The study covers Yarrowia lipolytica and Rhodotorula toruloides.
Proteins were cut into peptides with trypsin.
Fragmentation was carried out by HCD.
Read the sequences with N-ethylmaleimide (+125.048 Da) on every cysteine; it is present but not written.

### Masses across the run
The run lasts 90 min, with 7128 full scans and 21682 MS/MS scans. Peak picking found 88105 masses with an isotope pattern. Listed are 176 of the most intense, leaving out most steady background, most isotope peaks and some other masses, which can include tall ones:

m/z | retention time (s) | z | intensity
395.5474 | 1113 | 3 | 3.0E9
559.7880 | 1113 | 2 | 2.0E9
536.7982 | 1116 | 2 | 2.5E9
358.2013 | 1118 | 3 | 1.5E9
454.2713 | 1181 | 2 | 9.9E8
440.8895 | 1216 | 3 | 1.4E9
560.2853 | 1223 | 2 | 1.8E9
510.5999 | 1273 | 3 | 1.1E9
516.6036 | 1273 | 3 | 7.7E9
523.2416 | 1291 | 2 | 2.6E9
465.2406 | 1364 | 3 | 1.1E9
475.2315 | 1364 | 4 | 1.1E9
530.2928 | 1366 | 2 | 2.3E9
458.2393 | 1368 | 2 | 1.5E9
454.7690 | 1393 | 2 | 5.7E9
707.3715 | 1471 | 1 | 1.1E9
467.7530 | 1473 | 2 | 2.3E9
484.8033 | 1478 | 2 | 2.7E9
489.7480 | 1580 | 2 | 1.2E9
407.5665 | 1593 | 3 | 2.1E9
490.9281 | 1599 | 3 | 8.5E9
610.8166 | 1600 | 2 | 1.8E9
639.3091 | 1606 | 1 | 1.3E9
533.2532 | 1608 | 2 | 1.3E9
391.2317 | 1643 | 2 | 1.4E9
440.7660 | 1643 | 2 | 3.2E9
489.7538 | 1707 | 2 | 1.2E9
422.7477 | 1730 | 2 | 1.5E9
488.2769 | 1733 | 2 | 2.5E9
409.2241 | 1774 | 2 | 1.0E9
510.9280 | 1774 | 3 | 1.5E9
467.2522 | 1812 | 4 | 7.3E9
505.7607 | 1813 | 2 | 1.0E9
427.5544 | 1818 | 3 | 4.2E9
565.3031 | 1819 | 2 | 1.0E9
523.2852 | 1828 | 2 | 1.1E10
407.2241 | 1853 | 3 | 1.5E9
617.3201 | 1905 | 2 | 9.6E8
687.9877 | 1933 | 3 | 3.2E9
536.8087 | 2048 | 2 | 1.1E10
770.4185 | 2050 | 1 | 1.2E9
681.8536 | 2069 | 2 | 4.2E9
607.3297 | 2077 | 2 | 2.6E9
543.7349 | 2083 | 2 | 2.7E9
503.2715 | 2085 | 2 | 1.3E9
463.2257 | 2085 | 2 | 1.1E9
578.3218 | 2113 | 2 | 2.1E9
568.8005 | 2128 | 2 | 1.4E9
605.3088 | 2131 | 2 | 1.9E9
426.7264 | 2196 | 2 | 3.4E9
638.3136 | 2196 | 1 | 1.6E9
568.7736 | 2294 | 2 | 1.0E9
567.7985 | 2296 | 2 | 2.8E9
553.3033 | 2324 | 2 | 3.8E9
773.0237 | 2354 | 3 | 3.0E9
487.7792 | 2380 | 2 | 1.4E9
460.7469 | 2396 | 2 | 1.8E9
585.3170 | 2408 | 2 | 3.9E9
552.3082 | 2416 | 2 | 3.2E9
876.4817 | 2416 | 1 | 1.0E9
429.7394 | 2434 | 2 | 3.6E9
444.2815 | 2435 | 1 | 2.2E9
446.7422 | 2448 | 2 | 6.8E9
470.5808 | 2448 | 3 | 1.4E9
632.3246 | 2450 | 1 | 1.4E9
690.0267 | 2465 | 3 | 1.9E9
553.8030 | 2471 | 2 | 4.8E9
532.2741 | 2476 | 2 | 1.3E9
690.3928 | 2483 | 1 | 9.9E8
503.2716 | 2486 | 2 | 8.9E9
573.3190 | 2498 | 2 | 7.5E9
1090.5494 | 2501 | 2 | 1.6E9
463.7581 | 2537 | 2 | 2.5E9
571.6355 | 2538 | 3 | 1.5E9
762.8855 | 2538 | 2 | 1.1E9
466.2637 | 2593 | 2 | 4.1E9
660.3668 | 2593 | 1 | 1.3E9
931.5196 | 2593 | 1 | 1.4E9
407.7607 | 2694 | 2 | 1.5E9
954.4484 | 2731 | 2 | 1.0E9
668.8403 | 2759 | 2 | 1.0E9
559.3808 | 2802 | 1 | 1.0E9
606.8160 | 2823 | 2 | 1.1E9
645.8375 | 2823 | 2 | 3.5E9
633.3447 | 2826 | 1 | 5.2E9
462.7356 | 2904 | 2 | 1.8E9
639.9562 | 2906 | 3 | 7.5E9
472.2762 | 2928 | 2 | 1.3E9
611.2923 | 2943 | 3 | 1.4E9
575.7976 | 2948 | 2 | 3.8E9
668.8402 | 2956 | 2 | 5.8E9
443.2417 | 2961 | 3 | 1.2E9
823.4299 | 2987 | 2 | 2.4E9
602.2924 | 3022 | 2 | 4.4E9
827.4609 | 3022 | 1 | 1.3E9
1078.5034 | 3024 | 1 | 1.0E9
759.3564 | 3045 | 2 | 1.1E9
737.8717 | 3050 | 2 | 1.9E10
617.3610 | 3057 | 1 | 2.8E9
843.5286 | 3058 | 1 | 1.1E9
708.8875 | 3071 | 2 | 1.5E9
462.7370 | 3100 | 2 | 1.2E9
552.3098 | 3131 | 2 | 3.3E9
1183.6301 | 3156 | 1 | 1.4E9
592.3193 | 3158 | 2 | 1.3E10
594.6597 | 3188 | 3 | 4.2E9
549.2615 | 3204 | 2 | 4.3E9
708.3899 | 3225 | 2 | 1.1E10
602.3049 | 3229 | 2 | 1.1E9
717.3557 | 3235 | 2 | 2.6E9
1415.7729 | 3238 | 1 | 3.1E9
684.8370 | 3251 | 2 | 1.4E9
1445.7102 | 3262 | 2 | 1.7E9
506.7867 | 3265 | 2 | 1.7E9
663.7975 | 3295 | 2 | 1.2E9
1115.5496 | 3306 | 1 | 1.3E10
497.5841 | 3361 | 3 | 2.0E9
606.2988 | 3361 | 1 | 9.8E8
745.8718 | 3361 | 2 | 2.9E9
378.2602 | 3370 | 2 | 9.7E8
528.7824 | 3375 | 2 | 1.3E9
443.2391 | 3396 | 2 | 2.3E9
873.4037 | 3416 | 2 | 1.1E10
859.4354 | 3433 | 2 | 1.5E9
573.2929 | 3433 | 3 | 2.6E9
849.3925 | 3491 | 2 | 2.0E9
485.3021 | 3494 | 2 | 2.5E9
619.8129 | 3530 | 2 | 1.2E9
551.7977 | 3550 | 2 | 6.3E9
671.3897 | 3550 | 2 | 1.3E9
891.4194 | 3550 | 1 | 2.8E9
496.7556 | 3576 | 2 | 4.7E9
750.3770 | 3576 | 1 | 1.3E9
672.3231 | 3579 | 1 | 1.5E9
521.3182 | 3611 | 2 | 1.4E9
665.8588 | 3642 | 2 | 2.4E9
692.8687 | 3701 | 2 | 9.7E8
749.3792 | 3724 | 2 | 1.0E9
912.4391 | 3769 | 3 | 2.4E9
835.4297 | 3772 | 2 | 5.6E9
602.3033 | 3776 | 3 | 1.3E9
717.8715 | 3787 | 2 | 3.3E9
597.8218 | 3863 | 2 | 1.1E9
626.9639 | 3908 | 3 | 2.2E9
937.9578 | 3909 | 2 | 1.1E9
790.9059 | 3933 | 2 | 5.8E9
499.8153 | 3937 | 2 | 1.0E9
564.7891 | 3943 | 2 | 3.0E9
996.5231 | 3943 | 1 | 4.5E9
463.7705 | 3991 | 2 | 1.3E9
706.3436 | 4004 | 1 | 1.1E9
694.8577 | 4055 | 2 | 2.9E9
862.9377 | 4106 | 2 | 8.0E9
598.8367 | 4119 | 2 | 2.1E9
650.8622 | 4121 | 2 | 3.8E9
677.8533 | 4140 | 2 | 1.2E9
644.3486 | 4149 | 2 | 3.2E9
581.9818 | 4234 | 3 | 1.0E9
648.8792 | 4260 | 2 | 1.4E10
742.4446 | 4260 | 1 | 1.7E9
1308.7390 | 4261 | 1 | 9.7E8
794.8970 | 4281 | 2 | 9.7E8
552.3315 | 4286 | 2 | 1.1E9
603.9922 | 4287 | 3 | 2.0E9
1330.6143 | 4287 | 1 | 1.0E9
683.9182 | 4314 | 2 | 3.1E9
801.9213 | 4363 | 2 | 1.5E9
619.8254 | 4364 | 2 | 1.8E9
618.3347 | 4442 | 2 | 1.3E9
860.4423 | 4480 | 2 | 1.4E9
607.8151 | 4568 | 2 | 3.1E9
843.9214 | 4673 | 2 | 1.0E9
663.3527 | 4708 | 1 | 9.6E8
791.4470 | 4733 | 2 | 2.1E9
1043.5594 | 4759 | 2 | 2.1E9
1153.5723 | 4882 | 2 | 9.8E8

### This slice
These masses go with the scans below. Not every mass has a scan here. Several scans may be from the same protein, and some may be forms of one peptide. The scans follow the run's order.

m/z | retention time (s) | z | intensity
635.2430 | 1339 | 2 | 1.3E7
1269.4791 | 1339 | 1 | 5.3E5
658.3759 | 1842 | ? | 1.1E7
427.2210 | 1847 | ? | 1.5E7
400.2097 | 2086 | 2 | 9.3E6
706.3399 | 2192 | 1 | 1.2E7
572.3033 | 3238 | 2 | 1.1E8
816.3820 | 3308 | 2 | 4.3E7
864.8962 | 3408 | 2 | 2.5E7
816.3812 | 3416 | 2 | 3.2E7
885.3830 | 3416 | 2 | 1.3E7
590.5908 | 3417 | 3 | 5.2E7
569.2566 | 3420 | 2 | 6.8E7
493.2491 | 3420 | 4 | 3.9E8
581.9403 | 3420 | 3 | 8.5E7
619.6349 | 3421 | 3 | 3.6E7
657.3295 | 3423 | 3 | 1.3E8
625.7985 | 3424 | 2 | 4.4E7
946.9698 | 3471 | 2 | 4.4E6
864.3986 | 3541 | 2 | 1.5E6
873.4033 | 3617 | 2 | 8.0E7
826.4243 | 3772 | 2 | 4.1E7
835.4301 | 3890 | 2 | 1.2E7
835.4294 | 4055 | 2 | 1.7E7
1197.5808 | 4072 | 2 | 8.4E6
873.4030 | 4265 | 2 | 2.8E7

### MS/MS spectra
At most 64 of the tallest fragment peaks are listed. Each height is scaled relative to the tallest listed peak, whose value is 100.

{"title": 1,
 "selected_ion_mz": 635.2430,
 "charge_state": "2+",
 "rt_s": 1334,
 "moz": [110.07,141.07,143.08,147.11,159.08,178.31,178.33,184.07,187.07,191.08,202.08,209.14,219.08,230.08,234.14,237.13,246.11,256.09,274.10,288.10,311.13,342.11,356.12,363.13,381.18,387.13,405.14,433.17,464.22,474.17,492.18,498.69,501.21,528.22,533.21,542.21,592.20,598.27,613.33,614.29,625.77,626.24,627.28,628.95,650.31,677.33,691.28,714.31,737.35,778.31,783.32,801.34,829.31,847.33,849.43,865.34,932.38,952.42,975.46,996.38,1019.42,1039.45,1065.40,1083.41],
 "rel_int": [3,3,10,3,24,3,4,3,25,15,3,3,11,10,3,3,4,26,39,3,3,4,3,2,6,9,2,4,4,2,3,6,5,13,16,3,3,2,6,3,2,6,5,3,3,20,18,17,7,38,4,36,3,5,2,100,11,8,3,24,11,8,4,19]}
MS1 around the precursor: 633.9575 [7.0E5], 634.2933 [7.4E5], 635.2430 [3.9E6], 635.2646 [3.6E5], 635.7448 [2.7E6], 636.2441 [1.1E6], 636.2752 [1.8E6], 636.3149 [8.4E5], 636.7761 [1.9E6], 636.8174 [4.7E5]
Fragment annotation: 147.11 y1 +K, 234.14 y2 +S, 381.18 y3 +M(ox), 528.22 y4 +M(ox), 691.28 y5 +Y, 778.31 y6 +S, 865.34 y7 +S, 433.17 y7++, 996.38 y8 +M, 498.69 y8++, 1083.41 y9 +S, 542.21 y9++, 187.07 b2 +DA, 274.10 b3 +S, 405.14 b4 +M, 492.18 b5 +S, 464.22 y4-CH4SO, 627.28 y5-CH4SO, 714.31 y6-CH4SO, 801.34 y7-CH4SO, 847.33 y7-H2O, 932.38 y8-CH4SO, 1019.42 y9-CH4SO, 1065.40 y9-H2O, 533.21 y9-H2O++, 256.09 b3-H2O, 387.13 b4-H2O, 474.17 b5-H2O, 159.08 a2, 246.11 a3, 626.24 p-H2O++, 191.08 SM-CO internal, 219.08 SM internal
Suggested sequence: DASMSSYM(ox)M(ox)SK
Conf.: high, 99%

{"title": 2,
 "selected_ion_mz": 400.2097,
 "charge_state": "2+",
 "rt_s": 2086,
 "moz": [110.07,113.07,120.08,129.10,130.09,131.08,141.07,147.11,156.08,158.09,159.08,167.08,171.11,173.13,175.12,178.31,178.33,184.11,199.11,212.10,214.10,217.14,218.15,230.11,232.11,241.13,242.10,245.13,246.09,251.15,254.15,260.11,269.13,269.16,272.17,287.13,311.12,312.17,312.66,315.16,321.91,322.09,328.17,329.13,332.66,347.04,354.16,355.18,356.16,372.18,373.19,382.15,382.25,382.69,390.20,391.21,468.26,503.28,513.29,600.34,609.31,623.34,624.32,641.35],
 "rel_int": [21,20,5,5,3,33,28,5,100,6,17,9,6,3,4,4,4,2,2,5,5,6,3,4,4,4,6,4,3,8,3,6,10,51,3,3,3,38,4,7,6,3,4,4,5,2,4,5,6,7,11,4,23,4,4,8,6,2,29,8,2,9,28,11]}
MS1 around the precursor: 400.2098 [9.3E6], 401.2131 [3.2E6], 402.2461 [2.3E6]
Fragment annotation: 156.08 y1 +H, 269.16 y2 +L, 382.25 y3 +I, 513.29 y4 +M, 641.35 y5 +Q, 159.08 b2 +GT, 287.13 b3 +Q, 251.15 y2-H2O, 624.32 y5-NH3, 312.66 y5-NH3++, 141.07 b2-H2O, 269.13 b3-H2O, 131.08 a2, 391.21 p-H2O++, 212.10 TQ-H2O internal, 217.14 MI-CO internal, 230.11 TQ internal, 232.11 QM-CO internal, 245.13 MI internal, 260.11 QM internal, 373.19 QMI internal, 110.07 H immonium
Suggested sequence: GTQMILH
Conf.: high, 98%

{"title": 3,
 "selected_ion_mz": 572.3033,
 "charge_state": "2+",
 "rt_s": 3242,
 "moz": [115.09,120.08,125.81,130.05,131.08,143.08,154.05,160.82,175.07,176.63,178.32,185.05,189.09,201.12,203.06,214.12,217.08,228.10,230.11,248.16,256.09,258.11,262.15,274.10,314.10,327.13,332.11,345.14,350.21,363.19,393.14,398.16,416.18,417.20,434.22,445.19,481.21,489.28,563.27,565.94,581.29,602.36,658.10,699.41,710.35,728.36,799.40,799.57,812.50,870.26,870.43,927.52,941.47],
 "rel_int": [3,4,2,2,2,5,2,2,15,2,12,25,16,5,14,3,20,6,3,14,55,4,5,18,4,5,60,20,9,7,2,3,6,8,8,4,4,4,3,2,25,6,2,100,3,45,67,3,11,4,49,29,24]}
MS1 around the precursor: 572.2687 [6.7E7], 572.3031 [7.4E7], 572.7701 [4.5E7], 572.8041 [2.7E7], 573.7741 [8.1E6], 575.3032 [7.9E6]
Fragment annotation: 262.15 y2 +SR, 489.28 y4 +NL, 602.36 y5 +L, 699.41 y6 +P, 350.21 y6++, 812.50 y7 +L, 927.52 y8 +D, 217.08 b2 +SE, 332.11 b3 +D, 445.19 b4 +L, 314.10 b3-H2O, 189.09 a2, 417.20 a4
Suggested sequence: SEDLPLNLSR
Conf.: low, 50%
Other contenders: SEDLPLNISR - low, 50%

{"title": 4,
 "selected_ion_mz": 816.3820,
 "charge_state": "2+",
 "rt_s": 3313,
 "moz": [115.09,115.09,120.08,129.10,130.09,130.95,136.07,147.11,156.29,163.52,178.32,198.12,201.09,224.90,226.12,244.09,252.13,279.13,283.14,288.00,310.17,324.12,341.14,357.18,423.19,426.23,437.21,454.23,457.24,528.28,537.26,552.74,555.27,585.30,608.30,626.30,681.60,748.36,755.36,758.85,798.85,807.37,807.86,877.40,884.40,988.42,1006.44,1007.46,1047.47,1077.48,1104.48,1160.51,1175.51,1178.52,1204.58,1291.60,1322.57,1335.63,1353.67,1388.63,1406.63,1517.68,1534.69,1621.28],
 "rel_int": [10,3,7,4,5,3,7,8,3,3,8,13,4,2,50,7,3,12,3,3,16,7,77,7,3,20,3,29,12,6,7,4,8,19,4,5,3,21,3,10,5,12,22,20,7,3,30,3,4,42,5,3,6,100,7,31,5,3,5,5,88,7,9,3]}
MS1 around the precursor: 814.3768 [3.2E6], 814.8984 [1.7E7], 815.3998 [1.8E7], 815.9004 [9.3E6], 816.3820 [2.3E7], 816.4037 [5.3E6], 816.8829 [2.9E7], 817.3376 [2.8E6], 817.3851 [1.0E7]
Fragment annotation: 147.11 y1 +K, 310.17 y2 +Y, 457.24 y3 +F, 528.28 y4 +A, 585.30 y5 +G, 748.36 y6 +Y, 877.40 y7 +E, 1006.44 y8 +E, 1077.48 y9 +A, 1178.52 y10 +T, 1291.60 y11 +I, 1406.63 y12 +D, 1534.69 y13 +Q, 226.12 b2 +PQ, 341.14 b3 +D, 454.23 b4 +I, 555.27 b5 +T, 626.30 b6 +A, 755.36 b7 +E, 884.40 b8 +E, 1047.47 b9 +Y, 1104.48 b10 +G, 1175.51 b11 +A, 1322.57 b12 +F, 129.10 y1-H2O, 130.09 y1-NH3, 988.42 y8-H2O, 1160.51 y10-H2O, 1388.63 y12-H2O, 1517.68 y13-NH3, 758.85 y13-H2O++, 324.12 b3-NH3, 437.21 b4-NH3, 537.26 b5-H2O, 608.30 b6-H2O, 198.12 a2, 426.23 a4, 807.37 p-H2O++, 807.86 p-NH3++, 201.09 AE internal, 244.09 QD internal, 357.18 QDI internal, 120.08 F immonium, 136.07 Y immonium
Suggested sequence: PQDITAEEYGAFYK
Conf.: high, 99%

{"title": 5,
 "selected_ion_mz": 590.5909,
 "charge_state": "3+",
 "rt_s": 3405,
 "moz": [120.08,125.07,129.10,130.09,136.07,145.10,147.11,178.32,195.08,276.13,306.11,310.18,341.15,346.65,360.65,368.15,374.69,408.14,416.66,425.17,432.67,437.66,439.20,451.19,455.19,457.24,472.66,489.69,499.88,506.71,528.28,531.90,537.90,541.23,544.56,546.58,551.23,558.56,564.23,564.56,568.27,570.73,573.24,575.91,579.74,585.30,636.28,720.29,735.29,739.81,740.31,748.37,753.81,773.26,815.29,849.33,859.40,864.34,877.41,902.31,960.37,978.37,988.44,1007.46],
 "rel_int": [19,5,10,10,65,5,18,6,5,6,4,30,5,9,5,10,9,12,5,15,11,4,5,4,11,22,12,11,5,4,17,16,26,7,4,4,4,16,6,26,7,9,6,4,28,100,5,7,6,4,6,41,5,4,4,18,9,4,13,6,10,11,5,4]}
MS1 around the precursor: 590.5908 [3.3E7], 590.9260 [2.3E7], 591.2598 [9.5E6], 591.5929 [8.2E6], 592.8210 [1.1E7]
Compared with scan 4, this peptide measures about 138.00 Da heavier. Shared peaks include scan 4's y1, y2, y3, y4, y5, y6 and y7.
Fragment annotation: 147.11 y1 +K, 310.18 y2 +Y, 457.24 y3 +F, 528.28 y4 +A, 585.30 y5 +G, 748.37 y6 +Y, 374.69 y6++, 877.41 y7 +E, 551.23 y9++ +AE(al), 455.19 b4, 568.27 b5 +I, 129.10 y1-H2O, 130.09 y1-NH3, 859.40 y7-H2O, 506.71 y8-H2O++, 195.08 b2-NH3, 276.13 GAF internal, 341.15 PQD internal, 439.20 YGAF internal, 120.08 F immonium, 136.07 Y immonium
Suggested sequence: NPQDITAEEYGAFYK plus an aluminium ion in place of three protons (+23.958 Da), site not determined
Conf.: fairly high, 90%

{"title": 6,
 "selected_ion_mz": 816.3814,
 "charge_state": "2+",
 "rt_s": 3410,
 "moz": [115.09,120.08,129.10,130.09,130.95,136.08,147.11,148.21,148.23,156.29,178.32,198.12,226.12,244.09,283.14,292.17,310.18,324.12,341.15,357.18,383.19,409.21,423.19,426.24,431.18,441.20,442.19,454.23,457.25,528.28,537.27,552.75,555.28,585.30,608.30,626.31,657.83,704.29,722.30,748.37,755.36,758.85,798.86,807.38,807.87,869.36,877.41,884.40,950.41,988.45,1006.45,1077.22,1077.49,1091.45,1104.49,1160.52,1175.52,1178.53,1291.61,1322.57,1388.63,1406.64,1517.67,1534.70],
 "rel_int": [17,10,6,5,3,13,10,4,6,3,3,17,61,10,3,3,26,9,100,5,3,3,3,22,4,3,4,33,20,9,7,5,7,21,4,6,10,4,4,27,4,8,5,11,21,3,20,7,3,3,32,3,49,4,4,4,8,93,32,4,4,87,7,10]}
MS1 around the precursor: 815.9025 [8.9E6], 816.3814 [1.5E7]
Same precursor as scan 4, but 2 min later. Recurring here: that scan's y6, y7, y8, y9, y10, y11, y12 and y13.
Fragment annotation: 147.11 y1 +K, 310.18 y2 +Y, 457.25 y3 +F, 528.28 y4 +A, 585.30 y5 +G, 748.37 y6 +Y, 877.41 y7 +E, 1006.45 y8 +E, 1077.49 y9 +A, 1178.53 y10 +T, 1291.61 y11 +I, 1406.64 y12 +D, 1534.70 y13 +Q, 226.12 b2 +PQ, 341.15 b3 +D, 454.23 b4 +I, 555.28 b5 +T, 626.31 b6 +A, 755.36 b7 +E, 884.40 b8 +E, 1104.49 b10 +YG, 1175.52 b11 +A, 129.10 y1-H2O, 130.09 y1-NH3, 292.17 y2-H2O, 988.45 y8-H2O, 1160.52 y10-H2O, 1388.63 y12-H2O, 1517.67 y13-NH3, 758.85 y13-H2O++, 324.12 b3-NH3, 537.27 b5-H2O, 608.30 b6-H2O, 198.12 a2, 426.24 a4, 807.38 p-H2O++, 807.87 p-NH3++, 244.09 QD internal, 357.18 QDI internal, 431.18 TAEE internal, 120.08 F immonium, 136.08 Y immonium
Suggested sequence: PQDITAEEYGAFYK
Conf.: high, 99%

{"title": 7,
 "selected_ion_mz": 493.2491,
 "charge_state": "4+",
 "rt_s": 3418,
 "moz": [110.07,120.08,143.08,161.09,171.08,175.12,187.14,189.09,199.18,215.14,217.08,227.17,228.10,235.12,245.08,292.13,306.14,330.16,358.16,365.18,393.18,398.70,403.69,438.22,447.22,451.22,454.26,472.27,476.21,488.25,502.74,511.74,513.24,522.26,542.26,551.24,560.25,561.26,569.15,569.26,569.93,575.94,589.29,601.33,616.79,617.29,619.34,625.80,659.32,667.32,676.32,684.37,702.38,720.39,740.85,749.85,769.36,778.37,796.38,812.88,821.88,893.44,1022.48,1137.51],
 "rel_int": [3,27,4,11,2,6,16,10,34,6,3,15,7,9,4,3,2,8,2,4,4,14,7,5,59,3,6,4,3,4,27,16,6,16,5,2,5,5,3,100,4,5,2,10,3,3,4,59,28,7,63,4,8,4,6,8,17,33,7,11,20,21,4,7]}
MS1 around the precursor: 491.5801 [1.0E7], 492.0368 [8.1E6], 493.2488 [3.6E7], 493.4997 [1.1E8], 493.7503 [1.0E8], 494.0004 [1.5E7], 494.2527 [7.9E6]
Fragment annotation: 175.12 y1 +R, 522.26 y4 +FAE, 659.32 y5 +H, 330.16 y5++, 796.38 y6 +H, 398.70 y6++, 893.44 y7 +P, 447.22 y7++, 1022.48 y8 +E, 511.74 y8++, 1137.51 y9 +D, 569.26 y9++, 625.80 y10++ +L, 676.32 y11++ +T, 451.22 y11+++, 749.85 y12++ +F, 778.37 y13++ +G, 821.88 y14++ +S, 227.17 b2 +LL, 472.27 b5 +TSG, 619.34 b6 +F, 720.39 b7 +T, 438.22 y7-H2O++, 502.74 y8-H2O++, 560.25 y9-H2O++, 616.79 y10-H2O++, 617.29 y10-NH3++, 667.32 y11-H2O++, 740.85 y12-H2O++, 769.36 y13-H2O++, 812.88 y14-H2O++, 454.26 b5-H2O, 601.33 b6-H2O, 702.38 b7-H2O, 199.18 a2, 161.09 TS-CO internal, 171.08 TS-H2O internal, 187.14 LT-CO internal, 189.09 TS internal, 215.14 LT internal, 217.08 DE-CO internal, 235.12 PH internal, 245.08 DE internal, 292.13 SGF internal, 306.14 GFT internal, 393.18 TSGF internal, 110.07 H immonium, 120.08 F immonium
Suggested sequence: LLTSGFTLDEPHHFAER
Conf.: high, 99%

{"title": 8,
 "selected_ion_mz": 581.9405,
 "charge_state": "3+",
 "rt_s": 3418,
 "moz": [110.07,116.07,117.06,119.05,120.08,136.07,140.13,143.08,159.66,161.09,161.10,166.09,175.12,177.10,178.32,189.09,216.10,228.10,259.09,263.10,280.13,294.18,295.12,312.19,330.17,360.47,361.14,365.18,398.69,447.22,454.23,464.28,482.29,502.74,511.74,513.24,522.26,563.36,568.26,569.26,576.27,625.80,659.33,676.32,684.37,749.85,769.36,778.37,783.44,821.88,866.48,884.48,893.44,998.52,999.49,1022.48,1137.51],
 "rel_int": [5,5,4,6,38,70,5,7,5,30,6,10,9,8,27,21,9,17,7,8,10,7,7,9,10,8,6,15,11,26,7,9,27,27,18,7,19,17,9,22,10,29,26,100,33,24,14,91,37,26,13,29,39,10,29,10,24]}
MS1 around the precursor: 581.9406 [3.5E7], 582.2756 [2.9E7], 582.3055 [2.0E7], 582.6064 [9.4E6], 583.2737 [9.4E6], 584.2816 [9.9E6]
Compared with scan 7, this peptide measures about 226.17 Da lighter. The two peak together, so the shorter may have broken off the longer in the ion source. The peaks in common include scan 7's y8++, y9, y9++, y10++, y11++, y12++, y13++ and y14++.
Fragment annotation: 175.12 y1 +R, 522.26 y4 +FAE, 659.33 y5 +H, 330.17 y5++, 398.69 y6++ +H, 893.44 y7 +P, 447.22 y7++, 1022.48 y8 +E, 511.74 y8++, 1137.51 y9 +D, 569.26 y9++, 625.80 y10++ +L, 676.32 y11++ +T, 749.85 y12++ +F, 778.37 y13++ +G, 821.88 y14++ +S, 189.09 b2 +TS, 502.74 y8-H2O++, 769.36 y13-H2O++, 228.10 b3-H2O, 161.09 a2, 110.07 H immonium, 120.08 F immonium
Suggested sequence: TSGFTLDEPHHFAER
Conf.: high, 99%

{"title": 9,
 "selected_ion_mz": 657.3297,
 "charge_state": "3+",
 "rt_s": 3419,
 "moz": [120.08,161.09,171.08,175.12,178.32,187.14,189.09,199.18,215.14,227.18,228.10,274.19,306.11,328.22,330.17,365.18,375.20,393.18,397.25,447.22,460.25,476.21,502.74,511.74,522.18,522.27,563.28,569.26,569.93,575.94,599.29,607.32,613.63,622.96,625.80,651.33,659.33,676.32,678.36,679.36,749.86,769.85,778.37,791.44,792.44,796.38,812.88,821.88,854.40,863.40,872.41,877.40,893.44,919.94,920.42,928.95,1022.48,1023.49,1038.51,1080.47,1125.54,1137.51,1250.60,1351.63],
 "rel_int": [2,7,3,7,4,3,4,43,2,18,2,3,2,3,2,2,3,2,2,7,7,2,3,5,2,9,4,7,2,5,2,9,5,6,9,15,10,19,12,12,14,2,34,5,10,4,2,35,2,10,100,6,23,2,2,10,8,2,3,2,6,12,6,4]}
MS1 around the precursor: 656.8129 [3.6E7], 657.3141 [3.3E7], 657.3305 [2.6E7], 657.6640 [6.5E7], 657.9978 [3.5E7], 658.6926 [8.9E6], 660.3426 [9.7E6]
Same neutral mass as scan 7, at another charge and at about the same time. The peaks in common include scan 7's y8++, y9, y9++, y10++, y11++, y12++, y13++ and y14++.
Fragment annotation: 175.12 y1 +R, 375.20 y3 +AE, 522.27 y4 +F, 659.33 y5 +H, 330.17 y5++, 796.38 y6 +H, 893.44 y7 +P, 447.22 y7++, 1022.48 y8 +E, 511.74 y8++, 1137.51 y9 +D, 569.26 y9++, 1250.60 y10 +L, 625.80 y10++, 1351.63 y11 +T, 676.32 y11++, 749.86 y12++ +F, 778.37 y13++ +G, 821.88 y14++ +S, 872.41 y15++ +T, 928.95 y16++ +L, 227.18 b2 +LL, 328.22 b3 +T, 502.74 y8-H2O++, 769.85 y13-NH3++, 812.88 y14-H2O++, 863.40 y15-H2O++, 919.94 y16-H2O++, 397.25 b4-H2O, 199.18 a2, 651.33 p-H2O+++, 161.09 TS-CO internal, 171.08 TS-H2O internal, 187.14 LT-CO internal, 189.09 TS internal, 215.14 LT internal, 393.18 TSGF internal, 120.08 F immonium
Suggested sequence: LLTSGFTLDEPHHFAER
Conf.: high, 99%

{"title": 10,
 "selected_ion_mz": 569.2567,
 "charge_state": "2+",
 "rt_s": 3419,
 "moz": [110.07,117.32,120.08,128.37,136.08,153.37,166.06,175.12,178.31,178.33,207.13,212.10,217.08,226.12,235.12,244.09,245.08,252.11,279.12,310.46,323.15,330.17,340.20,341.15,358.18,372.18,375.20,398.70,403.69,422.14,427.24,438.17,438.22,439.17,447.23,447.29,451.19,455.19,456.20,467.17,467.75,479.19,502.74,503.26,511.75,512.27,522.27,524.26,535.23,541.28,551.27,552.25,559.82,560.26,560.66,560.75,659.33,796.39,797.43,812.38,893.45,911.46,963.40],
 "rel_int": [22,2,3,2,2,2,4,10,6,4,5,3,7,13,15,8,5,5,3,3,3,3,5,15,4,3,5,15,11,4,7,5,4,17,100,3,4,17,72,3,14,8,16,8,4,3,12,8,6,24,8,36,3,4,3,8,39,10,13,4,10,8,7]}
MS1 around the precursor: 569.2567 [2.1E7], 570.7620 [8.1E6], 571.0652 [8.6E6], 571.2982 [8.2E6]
Compared with scan 8, the neutral mass is about 606.30 Da lighter. The two peak together, so the shorter may have broken off the longer in the ion source. The peaks in common include that scan's y1, y4, y5, y5++, y6++, y7, y7++ and y8++.
Fragment annotation: 175.12 y1 +R, 375.20 y3 +AE, 522.27 y4 +F, 659.33 y5 +H, 330.17 y5++, 796.39 y6 +H, 398.70 y6++, 893.45 y7 +P, 447.23 y7++, 511.75 y8++ +E, 245.08 b2 +DE, 479.19 b4 +PH, 963.40 b8, 358.18 y3-NH3, 438.22 y7-H2O++, 502.74 y8-H2O++, 217.08 a2, 560.26 p-H2O++, 560.75 p-NH3++, 207.13 PH-CO internal, 235.12 PH internal, 372.18 PHH internal, 110.07 H immonium, 120.08 F immonium
Suggested sequence: DEPHHFAER
Conf.: high, 99%

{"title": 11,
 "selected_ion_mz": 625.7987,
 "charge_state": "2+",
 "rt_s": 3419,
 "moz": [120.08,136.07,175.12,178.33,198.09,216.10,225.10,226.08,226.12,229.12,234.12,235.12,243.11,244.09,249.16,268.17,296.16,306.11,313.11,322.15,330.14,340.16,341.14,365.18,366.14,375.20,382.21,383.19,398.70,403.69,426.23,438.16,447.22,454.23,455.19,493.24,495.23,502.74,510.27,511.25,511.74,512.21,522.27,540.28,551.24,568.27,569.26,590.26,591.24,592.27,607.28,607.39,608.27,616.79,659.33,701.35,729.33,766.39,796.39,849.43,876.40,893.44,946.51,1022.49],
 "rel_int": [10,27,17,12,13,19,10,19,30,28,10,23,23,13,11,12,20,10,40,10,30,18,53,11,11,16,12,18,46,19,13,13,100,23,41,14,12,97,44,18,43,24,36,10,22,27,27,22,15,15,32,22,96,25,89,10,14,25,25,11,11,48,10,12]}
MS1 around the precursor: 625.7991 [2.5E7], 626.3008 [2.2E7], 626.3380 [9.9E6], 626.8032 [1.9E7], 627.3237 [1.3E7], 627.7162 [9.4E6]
Against scan 10, this peptide measures about 113.08 Da heavier. The peaks in common include scan 10's y3, y4, y5, y6, y6++, y7, y7++ and y8++. Shifted by that mass: that scan's b4 to 592.27 (b5 here).
Fragment annotation: 175.12 y1 +R, 375.20 y3 +AE, 522.27 y4 +F, 659.33 y5 +H, 796.39 y6 +H, 398.70 y6++, 893.44 y7 +P, 447.22 y7++, 511.74 y8++ +E, 569.26 y9++ +D, 229.12 b2 +LD, 592.27 b5 +EPH, 729.33 b6 +H, 876.40 b7 +F, 502.74 y8-H2O++, 616.79 p-H2O++, 235.12 PH internal, 120.08 F immonium
Suggested sequence: LDEPHHFAER
Conf.: high, 99%

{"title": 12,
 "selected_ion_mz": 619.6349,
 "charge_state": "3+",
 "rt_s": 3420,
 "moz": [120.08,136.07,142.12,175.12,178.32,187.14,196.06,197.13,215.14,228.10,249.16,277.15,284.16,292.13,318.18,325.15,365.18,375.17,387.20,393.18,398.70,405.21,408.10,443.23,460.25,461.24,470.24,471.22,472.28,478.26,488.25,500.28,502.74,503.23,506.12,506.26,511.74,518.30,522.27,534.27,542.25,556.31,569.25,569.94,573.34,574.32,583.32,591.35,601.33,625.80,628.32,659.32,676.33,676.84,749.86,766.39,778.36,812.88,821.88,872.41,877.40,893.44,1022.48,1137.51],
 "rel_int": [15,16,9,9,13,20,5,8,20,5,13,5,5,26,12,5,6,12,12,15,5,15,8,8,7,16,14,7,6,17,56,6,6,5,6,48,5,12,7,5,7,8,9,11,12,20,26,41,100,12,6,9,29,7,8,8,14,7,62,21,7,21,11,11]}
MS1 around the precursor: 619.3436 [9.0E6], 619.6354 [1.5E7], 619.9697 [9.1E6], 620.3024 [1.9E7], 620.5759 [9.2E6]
Relative to scan 8, the neutral mass is about 113.08 Da heavier. The two peak together, so the shorter may have broken off the longer in the ion source. Recurring here: scan 8's y8++, y9, y9++, y10++, y11++, y12++, y13++ and y14++.
Fragment annotation: 175.12 y1 +R, 522.27 y4 +FAE, 659.32 y5 +H, 398.70 y6++ +H, 893.44 y7 +P, 1022.48 y8 +E, 511.74 y8++, 1137.51 y9 +D, 569.25 y9++, 625.80 y10++ +L, 676.33 y11++ +T, 749.86 y12++ +F, 778.36 y13++ +G, 821.88 y14++ +S, 872.41 y15++ +T, 215.14 b2 +LT, 506.26 b5 +SGF, 502.74 y8-H2O++, 503.23 y8-NH3++, 812.88 y14-H2O++, 197.13 b2-H2O, 284.16 b3-H2O, 488.25 b5-H2O, 187.14 a2, 478.26 a5, 292.13 SGF internal, 393.18 TSGF internal, 120.08 F immonium
Suggested sequence: LTSGFTLDEPHHFAER
Conf.: high, 99%

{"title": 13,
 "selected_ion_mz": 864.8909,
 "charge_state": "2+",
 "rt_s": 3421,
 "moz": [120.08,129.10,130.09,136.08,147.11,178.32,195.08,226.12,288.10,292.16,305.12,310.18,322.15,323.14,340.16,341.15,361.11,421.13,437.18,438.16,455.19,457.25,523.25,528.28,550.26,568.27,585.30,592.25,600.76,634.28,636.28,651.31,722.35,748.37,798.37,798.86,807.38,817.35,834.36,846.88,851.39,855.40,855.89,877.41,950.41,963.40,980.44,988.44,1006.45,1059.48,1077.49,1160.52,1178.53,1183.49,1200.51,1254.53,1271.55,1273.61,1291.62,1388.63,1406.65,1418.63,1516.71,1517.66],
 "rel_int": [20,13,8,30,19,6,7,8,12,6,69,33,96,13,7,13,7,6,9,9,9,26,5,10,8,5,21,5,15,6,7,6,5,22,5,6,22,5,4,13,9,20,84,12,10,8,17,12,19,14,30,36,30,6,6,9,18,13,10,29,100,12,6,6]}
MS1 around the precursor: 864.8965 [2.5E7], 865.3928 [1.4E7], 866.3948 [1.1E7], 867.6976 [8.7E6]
Compared with scan 5, the neutral mass is about 40.98 Da lighter. Recurring here: scan 5's y1, y2, y3, y4, y5, y6 and y7.
Fragment annotation: 147.11 y1 +K, 310.18 y2 +Y, 457.25 y3 +F, 528.28 y4 +A, 585.30 y5 +G, 748.37 y6 +Y, 877.41 y7 +E, 1006.45 y8 +E, 1077.49 y9 +A, 1178.53 y10 +T, 1291.62 y11 +I, 1406.65 y12 +D, 195.08 b2 +N(-nh3)P, 323.14 b3 +Q, 438.16 b4 +D, 129.10 y1-H2O, 130.09 y1-NH3, 292.16 y2-H2O, 988.44 y8-H2O, 1059.48 y9-H2O, 1160.52 y10-H2O, 1273.61 y11-H2O, 1388.63 y12-H2O, 1516.71 y13-H2O, 807.38 y14-H2O++, 305.12 b3-H2O, 421.13 b4-NH3, 634.28 b6-H2O, 834.36 b8-H2O, 963.40 b9-H2O, 1183.49 b11-H2O, 1254.53 b12-H2O, 855.89 p-H2O++, 226.12 PQ internal, 341.15 PQD internal, 120.08 F immonium, 136.08 Y immonium
Suggested sequence: N(-nh3)PQDITAEEYGAFYK
Conf.: medium, 70%

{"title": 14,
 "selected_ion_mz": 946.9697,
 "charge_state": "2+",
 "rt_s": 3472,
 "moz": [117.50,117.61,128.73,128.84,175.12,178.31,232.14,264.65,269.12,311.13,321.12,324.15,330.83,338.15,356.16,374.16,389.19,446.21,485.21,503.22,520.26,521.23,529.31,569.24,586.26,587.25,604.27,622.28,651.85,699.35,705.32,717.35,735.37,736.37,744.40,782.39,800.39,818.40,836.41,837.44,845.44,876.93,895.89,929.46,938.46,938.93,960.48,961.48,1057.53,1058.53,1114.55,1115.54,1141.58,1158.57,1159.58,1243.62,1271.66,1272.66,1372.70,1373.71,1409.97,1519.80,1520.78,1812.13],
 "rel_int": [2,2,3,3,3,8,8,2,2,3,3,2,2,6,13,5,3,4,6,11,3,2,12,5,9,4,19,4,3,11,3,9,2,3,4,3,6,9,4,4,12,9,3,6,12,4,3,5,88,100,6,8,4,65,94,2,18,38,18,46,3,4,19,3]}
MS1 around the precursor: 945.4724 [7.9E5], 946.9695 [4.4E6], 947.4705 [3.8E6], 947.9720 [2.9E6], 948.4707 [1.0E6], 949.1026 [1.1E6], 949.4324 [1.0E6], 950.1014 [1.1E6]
Fragment annotation: 175.12 y1 +R, 232.14 y2 +G, 529.31 y5 +PSL, 744.40 y7 +TN, 845.44 y8 +T, 960.48 y9 +D, 1057.53 y10 +P, 1158.57 y11 +T, 1271.66 y12 +I, 1372.70 y13 +T, 374.16 b5, 521.23 b6 +F, 622.28 b7 +T, 735.37 b8 +I, 836.41 b9 +T, 520.26 y10-H2O++, 356.16 b5-H2O, 503.22 b6-H2O, 604.27 b7-H2O, 717.35 b8-H2O, 818.40 b9-H2O, 938.46 p-NH3++, 1058.53 y10 13C
Suggested sequence: SAGGTFTITPDTTNPSLGR
Conf.: high, 99%

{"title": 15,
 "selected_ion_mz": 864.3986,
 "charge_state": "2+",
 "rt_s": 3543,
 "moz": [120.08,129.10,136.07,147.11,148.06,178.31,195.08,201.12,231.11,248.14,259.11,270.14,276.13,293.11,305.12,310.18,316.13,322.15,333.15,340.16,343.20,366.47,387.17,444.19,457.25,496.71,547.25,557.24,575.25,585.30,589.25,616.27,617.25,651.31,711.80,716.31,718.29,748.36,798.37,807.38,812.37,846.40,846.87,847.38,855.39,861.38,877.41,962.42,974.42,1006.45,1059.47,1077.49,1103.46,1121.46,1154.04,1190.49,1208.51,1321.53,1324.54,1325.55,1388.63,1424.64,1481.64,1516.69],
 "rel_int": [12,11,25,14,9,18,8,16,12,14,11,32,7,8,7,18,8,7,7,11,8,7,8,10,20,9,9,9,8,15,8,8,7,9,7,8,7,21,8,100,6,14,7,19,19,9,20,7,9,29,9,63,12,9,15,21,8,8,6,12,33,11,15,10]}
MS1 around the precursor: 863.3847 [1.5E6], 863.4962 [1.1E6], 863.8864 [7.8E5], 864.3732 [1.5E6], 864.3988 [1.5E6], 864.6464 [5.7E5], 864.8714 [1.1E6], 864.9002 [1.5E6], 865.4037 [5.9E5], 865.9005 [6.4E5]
Relative to scan 5, this peptide measures about 41.97 Da lighter. Shared peaks include that scan's y1, y2, y3, y5, y6 and y7.
Fragment annotation: 147.11 y1 +K, 310.18 y2 +Y, 457.25 y3 +F, 585.30 y5 +GA, 748.36 y6 +Y, 877.41 y7 +E, 1006.45 y8 +E, 1077.49 y9 +A, 1388.63 y12 +DIT(-h2o), 1516.69 y13 +Q, 807.38 y14++ +P, 340.16 b3 +NPQ, 651.31 b6 +DIT(-h2o), 129.10 y1-H2O, 798.37 y14-H2O++, 195.08 b2-NH3, 322.15 b3-H2O, 962.42 b9-H2O, 855.39 p-H2O++, 276.13 GAF internal, 293.11 EY internal, 120.08 F immonium, 136.07 Y immonium
Suggested sequence: NPQDIT(-h2o)AEEYGAFYK
Conf.: low, 55%
Other contenders: NPQD(-h2o)ITAEEYGAFYK - very low, 30%

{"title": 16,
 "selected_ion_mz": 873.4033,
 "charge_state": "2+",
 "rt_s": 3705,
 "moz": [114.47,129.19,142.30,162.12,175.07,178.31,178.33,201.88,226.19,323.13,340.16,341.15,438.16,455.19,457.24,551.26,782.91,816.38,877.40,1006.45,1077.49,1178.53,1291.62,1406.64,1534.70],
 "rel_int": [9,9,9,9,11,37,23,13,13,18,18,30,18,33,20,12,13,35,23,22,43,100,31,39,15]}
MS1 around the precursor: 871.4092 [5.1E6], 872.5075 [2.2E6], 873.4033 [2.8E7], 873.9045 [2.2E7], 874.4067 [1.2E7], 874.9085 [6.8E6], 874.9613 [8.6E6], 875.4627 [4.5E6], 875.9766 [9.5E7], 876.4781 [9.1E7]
Relative to scan 5, the neutral mass is about 23.96 Da lighter. Recurring here: that scan's b4, y3 and y7.
Fragment annotation: 457.24 y3 +FYK, 877.40 y7, 1006.45 y8 +E, 1077.49 y9 +A, 1178.53 y10 +T, 1291.62 y11 +I, 1406.64 y12 +D, 1534.70 y13 +Q, 816.38 y14++ +P, 340.16 b3 +NPQ, 455.19 b4 +D, 323.13 b3-NH3, 438.16 b4-NH3, 341.15 PQD internal
Suggested sequence: NPQDITAEEYGAFYK
Conf.: high, 99%

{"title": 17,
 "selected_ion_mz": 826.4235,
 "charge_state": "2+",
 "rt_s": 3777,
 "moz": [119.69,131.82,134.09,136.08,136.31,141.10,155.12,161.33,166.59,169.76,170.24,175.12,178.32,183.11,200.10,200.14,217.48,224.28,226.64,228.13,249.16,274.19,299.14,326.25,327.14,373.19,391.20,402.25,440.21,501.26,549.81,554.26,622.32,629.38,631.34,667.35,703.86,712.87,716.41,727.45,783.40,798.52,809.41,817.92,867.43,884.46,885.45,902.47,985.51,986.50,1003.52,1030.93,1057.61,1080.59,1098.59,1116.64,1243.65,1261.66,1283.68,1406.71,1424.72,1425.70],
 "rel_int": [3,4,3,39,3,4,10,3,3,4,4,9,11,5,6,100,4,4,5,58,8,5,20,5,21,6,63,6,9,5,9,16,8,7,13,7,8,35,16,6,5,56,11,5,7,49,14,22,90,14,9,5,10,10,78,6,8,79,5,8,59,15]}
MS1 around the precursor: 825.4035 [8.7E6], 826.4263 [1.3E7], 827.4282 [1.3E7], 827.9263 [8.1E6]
Fragment annotation: 175.12 y1 +R, 274.19 y2 +V, 402.25 y3 +Q, 629.38 y5 +LN, 716.41 y6 +S, 884.46 y8 +GE(-h2o), 985.51 y9 +T, 1098.59 y10 +L, 549.81 y10++, 1261.66 y11 +Y, 631.34 y11++, 1424.72 y12 +Y, 712.87 y12++, 228.13 b2 +NI, 391.20 b3 +Y, 554.26 b4 +Y, 667.35 b5 +L, 867.43 y8-NH3, 1080.59 y10-H2O, 1243.65 y11-H2O, 622.32 y11-H2O++, 1406.71 y12-H2O, 703.86 y12-H2O++, 373.19 b3-H2O, 200.14 a2, 817.92 p-NH3++, 299.14 YY-CO internal, 327.14 YY internal, 136.08 Y immonium
Suggested sequence: NIYYLTGE(-h2o)SLNQVR
Conf.: medium, 65%
Other contenders: NIYYLT(-h2o)GESLNQVR - very low, 25%

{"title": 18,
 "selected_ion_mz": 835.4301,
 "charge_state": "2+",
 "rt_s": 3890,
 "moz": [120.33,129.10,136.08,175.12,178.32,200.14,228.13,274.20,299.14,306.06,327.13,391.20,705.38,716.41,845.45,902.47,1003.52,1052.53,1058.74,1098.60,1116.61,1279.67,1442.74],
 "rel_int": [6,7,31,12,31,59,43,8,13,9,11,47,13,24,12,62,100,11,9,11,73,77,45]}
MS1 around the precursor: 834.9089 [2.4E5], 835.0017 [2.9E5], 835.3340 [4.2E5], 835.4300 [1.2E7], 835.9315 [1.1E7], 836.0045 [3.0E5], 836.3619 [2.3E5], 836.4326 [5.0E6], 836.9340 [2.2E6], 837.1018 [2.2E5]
Fragment annotation: 175.12 y1 +R, 716.41 y6, 845.45 y7 +E, 902.47 y8 +G, 1003.52 y9 +T, 1116.61 y10 +L, 1279.67 y11 +Y, 1442.74 y12 +Y, 228.13 b2 +NI, 391.20 b3 +Y, 1098.60 y10-H2O, 200.14 a2, 327.13 YY internal, 136.08 Y immonium
Suggested sequence: NIYYLTGESLNQVR
Conf.: high, 99%

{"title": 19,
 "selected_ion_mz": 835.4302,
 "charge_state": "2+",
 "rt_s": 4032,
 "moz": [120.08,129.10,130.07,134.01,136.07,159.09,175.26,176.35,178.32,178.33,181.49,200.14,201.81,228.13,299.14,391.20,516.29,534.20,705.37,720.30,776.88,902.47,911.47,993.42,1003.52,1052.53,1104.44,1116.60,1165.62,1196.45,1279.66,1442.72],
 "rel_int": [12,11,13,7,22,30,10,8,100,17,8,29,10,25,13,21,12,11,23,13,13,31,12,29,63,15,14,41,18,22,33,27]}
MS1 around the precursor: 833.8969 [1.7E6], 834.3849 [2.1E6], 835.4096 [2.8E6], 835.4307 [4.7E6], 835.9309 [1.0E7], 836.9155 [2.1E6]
The same precursor as scan 18, but 2 min later. Shared peaks include scan 18's b2, b3, y8, y9, y10, y11 and y12.
Fragment annotation: 516.29 y4, 902.47 y8, 1003.52 y9 +T, 1116.60 y10 +L, 1279.66 y11 +Y, 1442.72 y12 +Y, 228.13 b2 +NI, 391.20 b3 +Y, 200.14 a2, 136.07 Y immonium
Suggested sequence: NIYYLTGESLNQVR
Conf.: fairly high, 90%

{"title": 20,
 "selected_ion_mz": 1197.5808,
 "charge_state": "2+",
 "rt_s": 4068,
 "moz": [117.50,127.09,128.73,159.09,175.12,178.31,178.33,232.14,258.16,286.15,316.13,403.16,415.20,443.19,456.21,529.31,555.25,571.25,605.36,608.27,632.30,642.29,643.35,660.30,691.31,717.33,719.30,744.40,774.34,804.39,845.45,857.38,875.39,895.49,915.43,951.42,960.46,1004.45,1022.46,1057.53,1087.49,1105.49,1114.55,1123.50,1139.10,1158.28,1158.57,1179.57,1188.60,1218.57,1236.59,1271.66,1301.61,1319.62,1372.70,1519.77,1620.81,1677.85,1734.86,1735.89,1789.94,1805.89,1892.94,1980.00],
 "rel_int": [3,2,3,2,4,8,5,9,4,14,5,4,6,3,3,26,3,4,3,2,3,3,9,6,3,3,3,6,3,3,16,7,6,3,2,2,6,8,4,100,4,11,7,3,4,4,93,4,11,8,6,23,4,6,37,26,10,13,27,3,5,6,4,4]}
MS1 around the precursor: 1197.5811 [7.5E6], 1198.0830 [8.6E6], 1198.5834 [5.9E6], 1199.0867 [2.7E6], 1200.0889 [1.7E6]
Against scan 14, the neutral mass is about 501.22 Da heavier. Recurring here: scan 14's y5, y7, y8, y9, y10, y11, y12 and y13. Shifted by that mass: that scan's b5 to 875.39 (b9 here), b6 to 1022.46 (b10 here), b7 to 1123.50 (b11 here), b8 to 1236.59 (b12 here).
Fragment annotation: 175.12 y1 +R, 232.14 y2 +G, 529.31 y5 +PSL, 643.35 y6 +N, 744.40 y7 +T, 845.45 y8 +T, 960.46 y9 +D, 1057.53 y10 +P, 1158.57 y11 +T, 1271.66 y12 +I, 1372.70 y13 +T, 1519.77 y14 +F, 1620.81 y15 +T, 1677.85 y16 +G, 1734.86 y17 +G, 1805.89 y18 +A, 1892.94 y19 +S, 286.15 b2 +VW, 415.20 b3 +E, 660.30 b6 +SSA, 774.34 b8 +GG, 875.39 b9 +T, 1022.46 b10 +F, 1123.50 b11 +T, 1236.59 b12 +I, 571.25 b5-H2O, 642.29 b6-H2O, 857.38 b9-H2O, 1004.45 b10-H2O, 1105.49 b11-H2O, 1218.57 b12-H2O, 1319.62 b13-H2O, 258.16 a2, 632.30 a6, 316.13 WE internal, 403.16 WES internal, 159.09 W immonium
Suggested sequence: VWESSAGGTFTITPDTTNPSLGR
Conf.: high, 99%

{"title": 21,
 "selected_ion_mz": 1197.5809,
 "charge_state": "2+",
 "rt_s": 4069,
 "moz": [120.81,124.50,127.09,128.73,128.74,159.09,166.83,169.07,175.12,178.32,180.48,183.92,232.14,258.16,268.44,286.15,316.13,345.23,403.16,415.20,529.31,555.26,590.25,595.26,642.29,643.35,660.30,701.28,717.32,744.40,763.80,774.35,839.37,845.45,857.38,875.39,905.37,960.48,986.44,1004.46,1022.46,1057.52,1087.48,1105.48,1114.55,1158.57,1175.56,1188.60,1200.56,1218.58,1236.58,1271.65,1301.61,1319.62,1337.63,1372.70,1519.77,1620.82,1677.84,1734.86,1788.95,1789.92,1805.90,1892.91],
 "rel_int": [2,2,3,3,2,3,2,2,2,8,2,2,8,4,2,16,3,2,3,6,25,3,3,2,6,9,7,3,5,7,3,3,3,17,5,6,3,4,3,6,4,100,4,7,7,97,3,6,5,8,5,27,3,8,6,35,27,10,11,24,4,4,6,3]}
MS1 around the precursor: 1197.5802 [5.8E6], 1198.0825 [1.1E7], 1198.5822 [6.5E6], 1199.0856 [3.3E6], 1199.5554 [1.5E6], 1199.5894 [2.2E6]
Same precursor as scan 20 and at about the same time. The peaks in common include that scan's y12, y13, y14, y15, y16, y17, y18 and y19.
Fragment annotation: 175.12 y1 +R, 232.14 y2 +G, 345.23 y3 +L, 529.31 y5 +PS, 643.35 y6 +N, 744.40 y7 +T, 845.45 y8 +T, 960.48 y9 +D, 1057.52 y10 +P, 1158.57 y11 +T, 1271.65 y12 +I, 1372.70 y13 +T, 1519.77 y14 +F, 1620.82 y15 +T, 1677.84 y16 +G, 1734.86 y17 +G, 1805.90 y18 +A, 1892.91 y19 +S, 286.15 b2 +VW, 415.20 b3 +E, 717.32 b7, 875.39 b9 +GT, 1022.46 b10 +F, 1236.58 b12 +TI, 1337.63 b13 +T, 642.29 b6-H2O, 857.38 b9-H2O, 1105.48 b11-H2O, 1218.58 b12-H2O, 1319.62 b13-H2O, 258.16 a2, 316.13 WE internal, 403.16 WES internal, 159.09 W immonium
Suggested sequence: VWESSAGGTFTITPDTTNPSLGR
Conf.: high, 99%

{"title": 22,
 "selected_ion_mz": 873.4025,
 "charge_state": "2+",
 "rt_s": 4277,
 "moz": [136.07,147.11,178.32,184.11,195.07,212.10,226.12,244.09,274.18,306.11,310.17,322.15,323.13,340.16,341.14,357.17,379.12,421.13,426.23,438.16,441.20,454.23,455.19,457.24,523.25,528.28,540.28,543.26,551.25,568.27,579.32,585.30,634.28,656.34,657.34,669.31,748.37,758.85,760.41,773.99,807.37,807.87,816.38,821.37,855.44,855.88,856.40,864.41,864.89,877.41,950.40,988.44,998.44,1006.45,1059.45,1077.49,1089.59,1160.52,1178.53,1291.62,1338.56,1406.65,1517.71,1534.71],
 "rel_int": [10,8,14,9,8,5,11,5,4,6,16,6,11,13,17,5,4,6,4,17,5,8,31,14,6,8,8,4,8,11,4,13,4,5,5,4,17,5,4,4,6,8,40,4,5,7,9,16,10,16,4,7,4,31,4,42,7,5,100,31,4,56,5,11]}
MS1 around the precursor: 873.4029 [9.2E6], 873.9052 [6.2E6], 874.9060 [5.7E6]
The same precursor as scan 16, but 10 min later. The peaks in common include scan 16's y7, y8, y9, y10, y11, y12, y13 and y14++.
Fragment annotation: 147.11 y1 +K, 310.17 y2 +Y, 457.24 y3 +F, 528.28 y4 +A, 585.30 y5 +G, 748.37 y6 +Y, 877.41 y7 +E, 1006.45 y8 +E, 1077.49 y9 +A, 1178.53 y10 +T, 1291.62 y11 +I, 1406.65 y12 +D, 1534.71 y13 +Q, 816.38 y14++ +P, 212.10 b2 +NP, 340.16 b3 +Q, 455.19 b4 +D, 568.27 b5 +I, 998.44 b9, 988.44 y8-H2O, 1160.52 y10-H2O, 758.85 y13-H2O++, 807.37 y14-H2O++, 807.87 y14-NH3++, 195.07 b2-NH3, 322.15 b3-H2O, 323.13 b3-NH3, 438.16 b4-NH3, 551.25 b5-NH3, 184.11 a2, 540.28 a5, 864.89 p-NH3++, 226.12 PQ internal, 244.09 QD internal, 341.14 PQD internal, 357.17 QDI internal, 454.23 PQDI internal, 136.07 Y immonium
Suggested sequence: NPQDITAEEYGAFYK
Conf.: high, 99%

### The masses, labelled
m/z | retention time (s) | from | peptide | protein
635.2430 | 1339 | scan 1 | DASMSSYM(ox)M(ox)SK | Hsp90 protein-domain containing protein (A0A2S9ZWY4)
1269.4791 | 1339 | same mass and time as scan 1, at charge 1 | DASMSSYM(ox)M(ox)SK | Hsp90 protein-domain containing protein (A0A2S9ZWY4)
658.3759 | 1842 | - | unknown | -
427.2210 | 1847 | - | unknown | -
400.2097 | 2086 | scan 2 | GTQMILH | Hsp90 protein-domain containing protein (A0A2S9ZWY4)
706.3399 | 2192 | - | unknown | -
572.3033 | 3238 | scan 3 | SEDLPLNLSR (I or L uncertain) | Hsp90 protein-domain containing protein (A0A2S9ZWY4)
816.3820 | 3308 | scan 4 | PQDITAEEYGAFYK | Hsp90 protein-domain containing protein (A0A2S9ZWY4)
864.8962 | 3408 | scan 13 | N(-nh3)PQDITAEEYGAFYK (uncertain) | Hsp90 protein-domain containing protein (A0A2S9ZWY4), if the peptide is right
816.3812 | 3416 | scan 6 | PQDITAEEYGAFYK | Hsp90 protein-domain containing protein (A0A2S9ZWY4)
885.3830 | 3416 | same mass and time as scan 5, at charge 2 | NPQDITAEEYGAFYK plus an aluminium ion in place of three protons (+23.958 Da), site not determined | Hsp90 protein-domain containing protein (A0A2S9ZWY4)
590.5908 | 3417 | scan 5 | NPQDITAEEYGAFYK and an aluminium ion in place of three protons (+23.958 Da), position not fixed by the fragments | Hsp90 protein-domain containing protein (A0A2S9ZWY4)
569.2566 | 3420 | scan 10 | DEPHHFAER | Hsp90 protein-domain containing protein (A0A2S9ZWY4)
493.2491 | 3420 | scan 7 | LLTSGFTLDEPHHFAER | Hsp90 protein-domain containing protein (A0A2S9ZWY4)
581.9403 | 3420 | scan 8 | TSGFTLDEPHHFAER | Hsp90 protein-domain containing protein (A0A2S9ZWY4)
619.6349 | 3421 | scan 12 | LTSGFTLDEPHHFAER | Hsp90 protein-domain containing protein (A0A2S9ZWY4)
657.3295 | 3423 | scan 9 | LLTSGFTLDEPHHFAER | Hsp90 protein-domain containing protein (A0A2S9ZWY4)
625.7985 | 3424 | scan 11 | LDEPHHFAER | Hsp90 protein-domain containing protein (A0A2S9ZWY4)
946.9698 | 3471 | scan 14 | SAGGTFTITPDTTNPSLGR | Hsp90 protein-domain containing protein (A0A2S9ZWY4)
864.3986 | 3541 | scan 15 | NPQDIT(-h2o)AEEYGAFYK (site uncertain) | Hsp90 protein-domain containing protein (A0A2S9ZWY4)
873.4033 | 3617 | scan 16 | NPQDITAEEYGAFYK | Hsp90 protein-domain containing protein (A0A2S9ZWY4)
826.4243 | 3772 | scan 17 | NIYYLTGE(-h2o)SLNQVR (site uncertain) | Hsp90 protein-domain containing protein (A0A2S9ZWY4)
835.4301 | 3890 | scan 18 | NIYYLTGESLNQVR | Hsp90 protein-domain containing protein (A0A2S9ZWY4)
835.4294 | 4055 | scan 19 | NIYYLTGESLNQVR | Hsp90 protein-domain containing protein (A0A2S9ZWY4)
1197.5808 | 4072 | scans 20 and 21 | VWESSAGGTFTITPDTTNPSLGR | Hsp90 protein-domain containing protein (A0A2S9ZWY4)
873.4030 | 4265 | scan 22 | NPQDITAEEYGAFYK | Hsp90 protein-domain containing protein (A0A2S9ZWY4)

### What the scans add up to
- Scans 1, 2, 3, 4, 5, 6, 7, 8, 9, 10, 11, 12, 14, 15, 16, 17, 18, 19, 20, 21 and 22: 13 peptides of Hsp90 protein-domain containing protein (AAT19DRAFT_11492, A0A2S9ZWY4). These scans cover residues 246-275, 367-381, 458-467, 557-570, 688-698 and 738-754 of its 797 residues. Scan 13 may belong here too.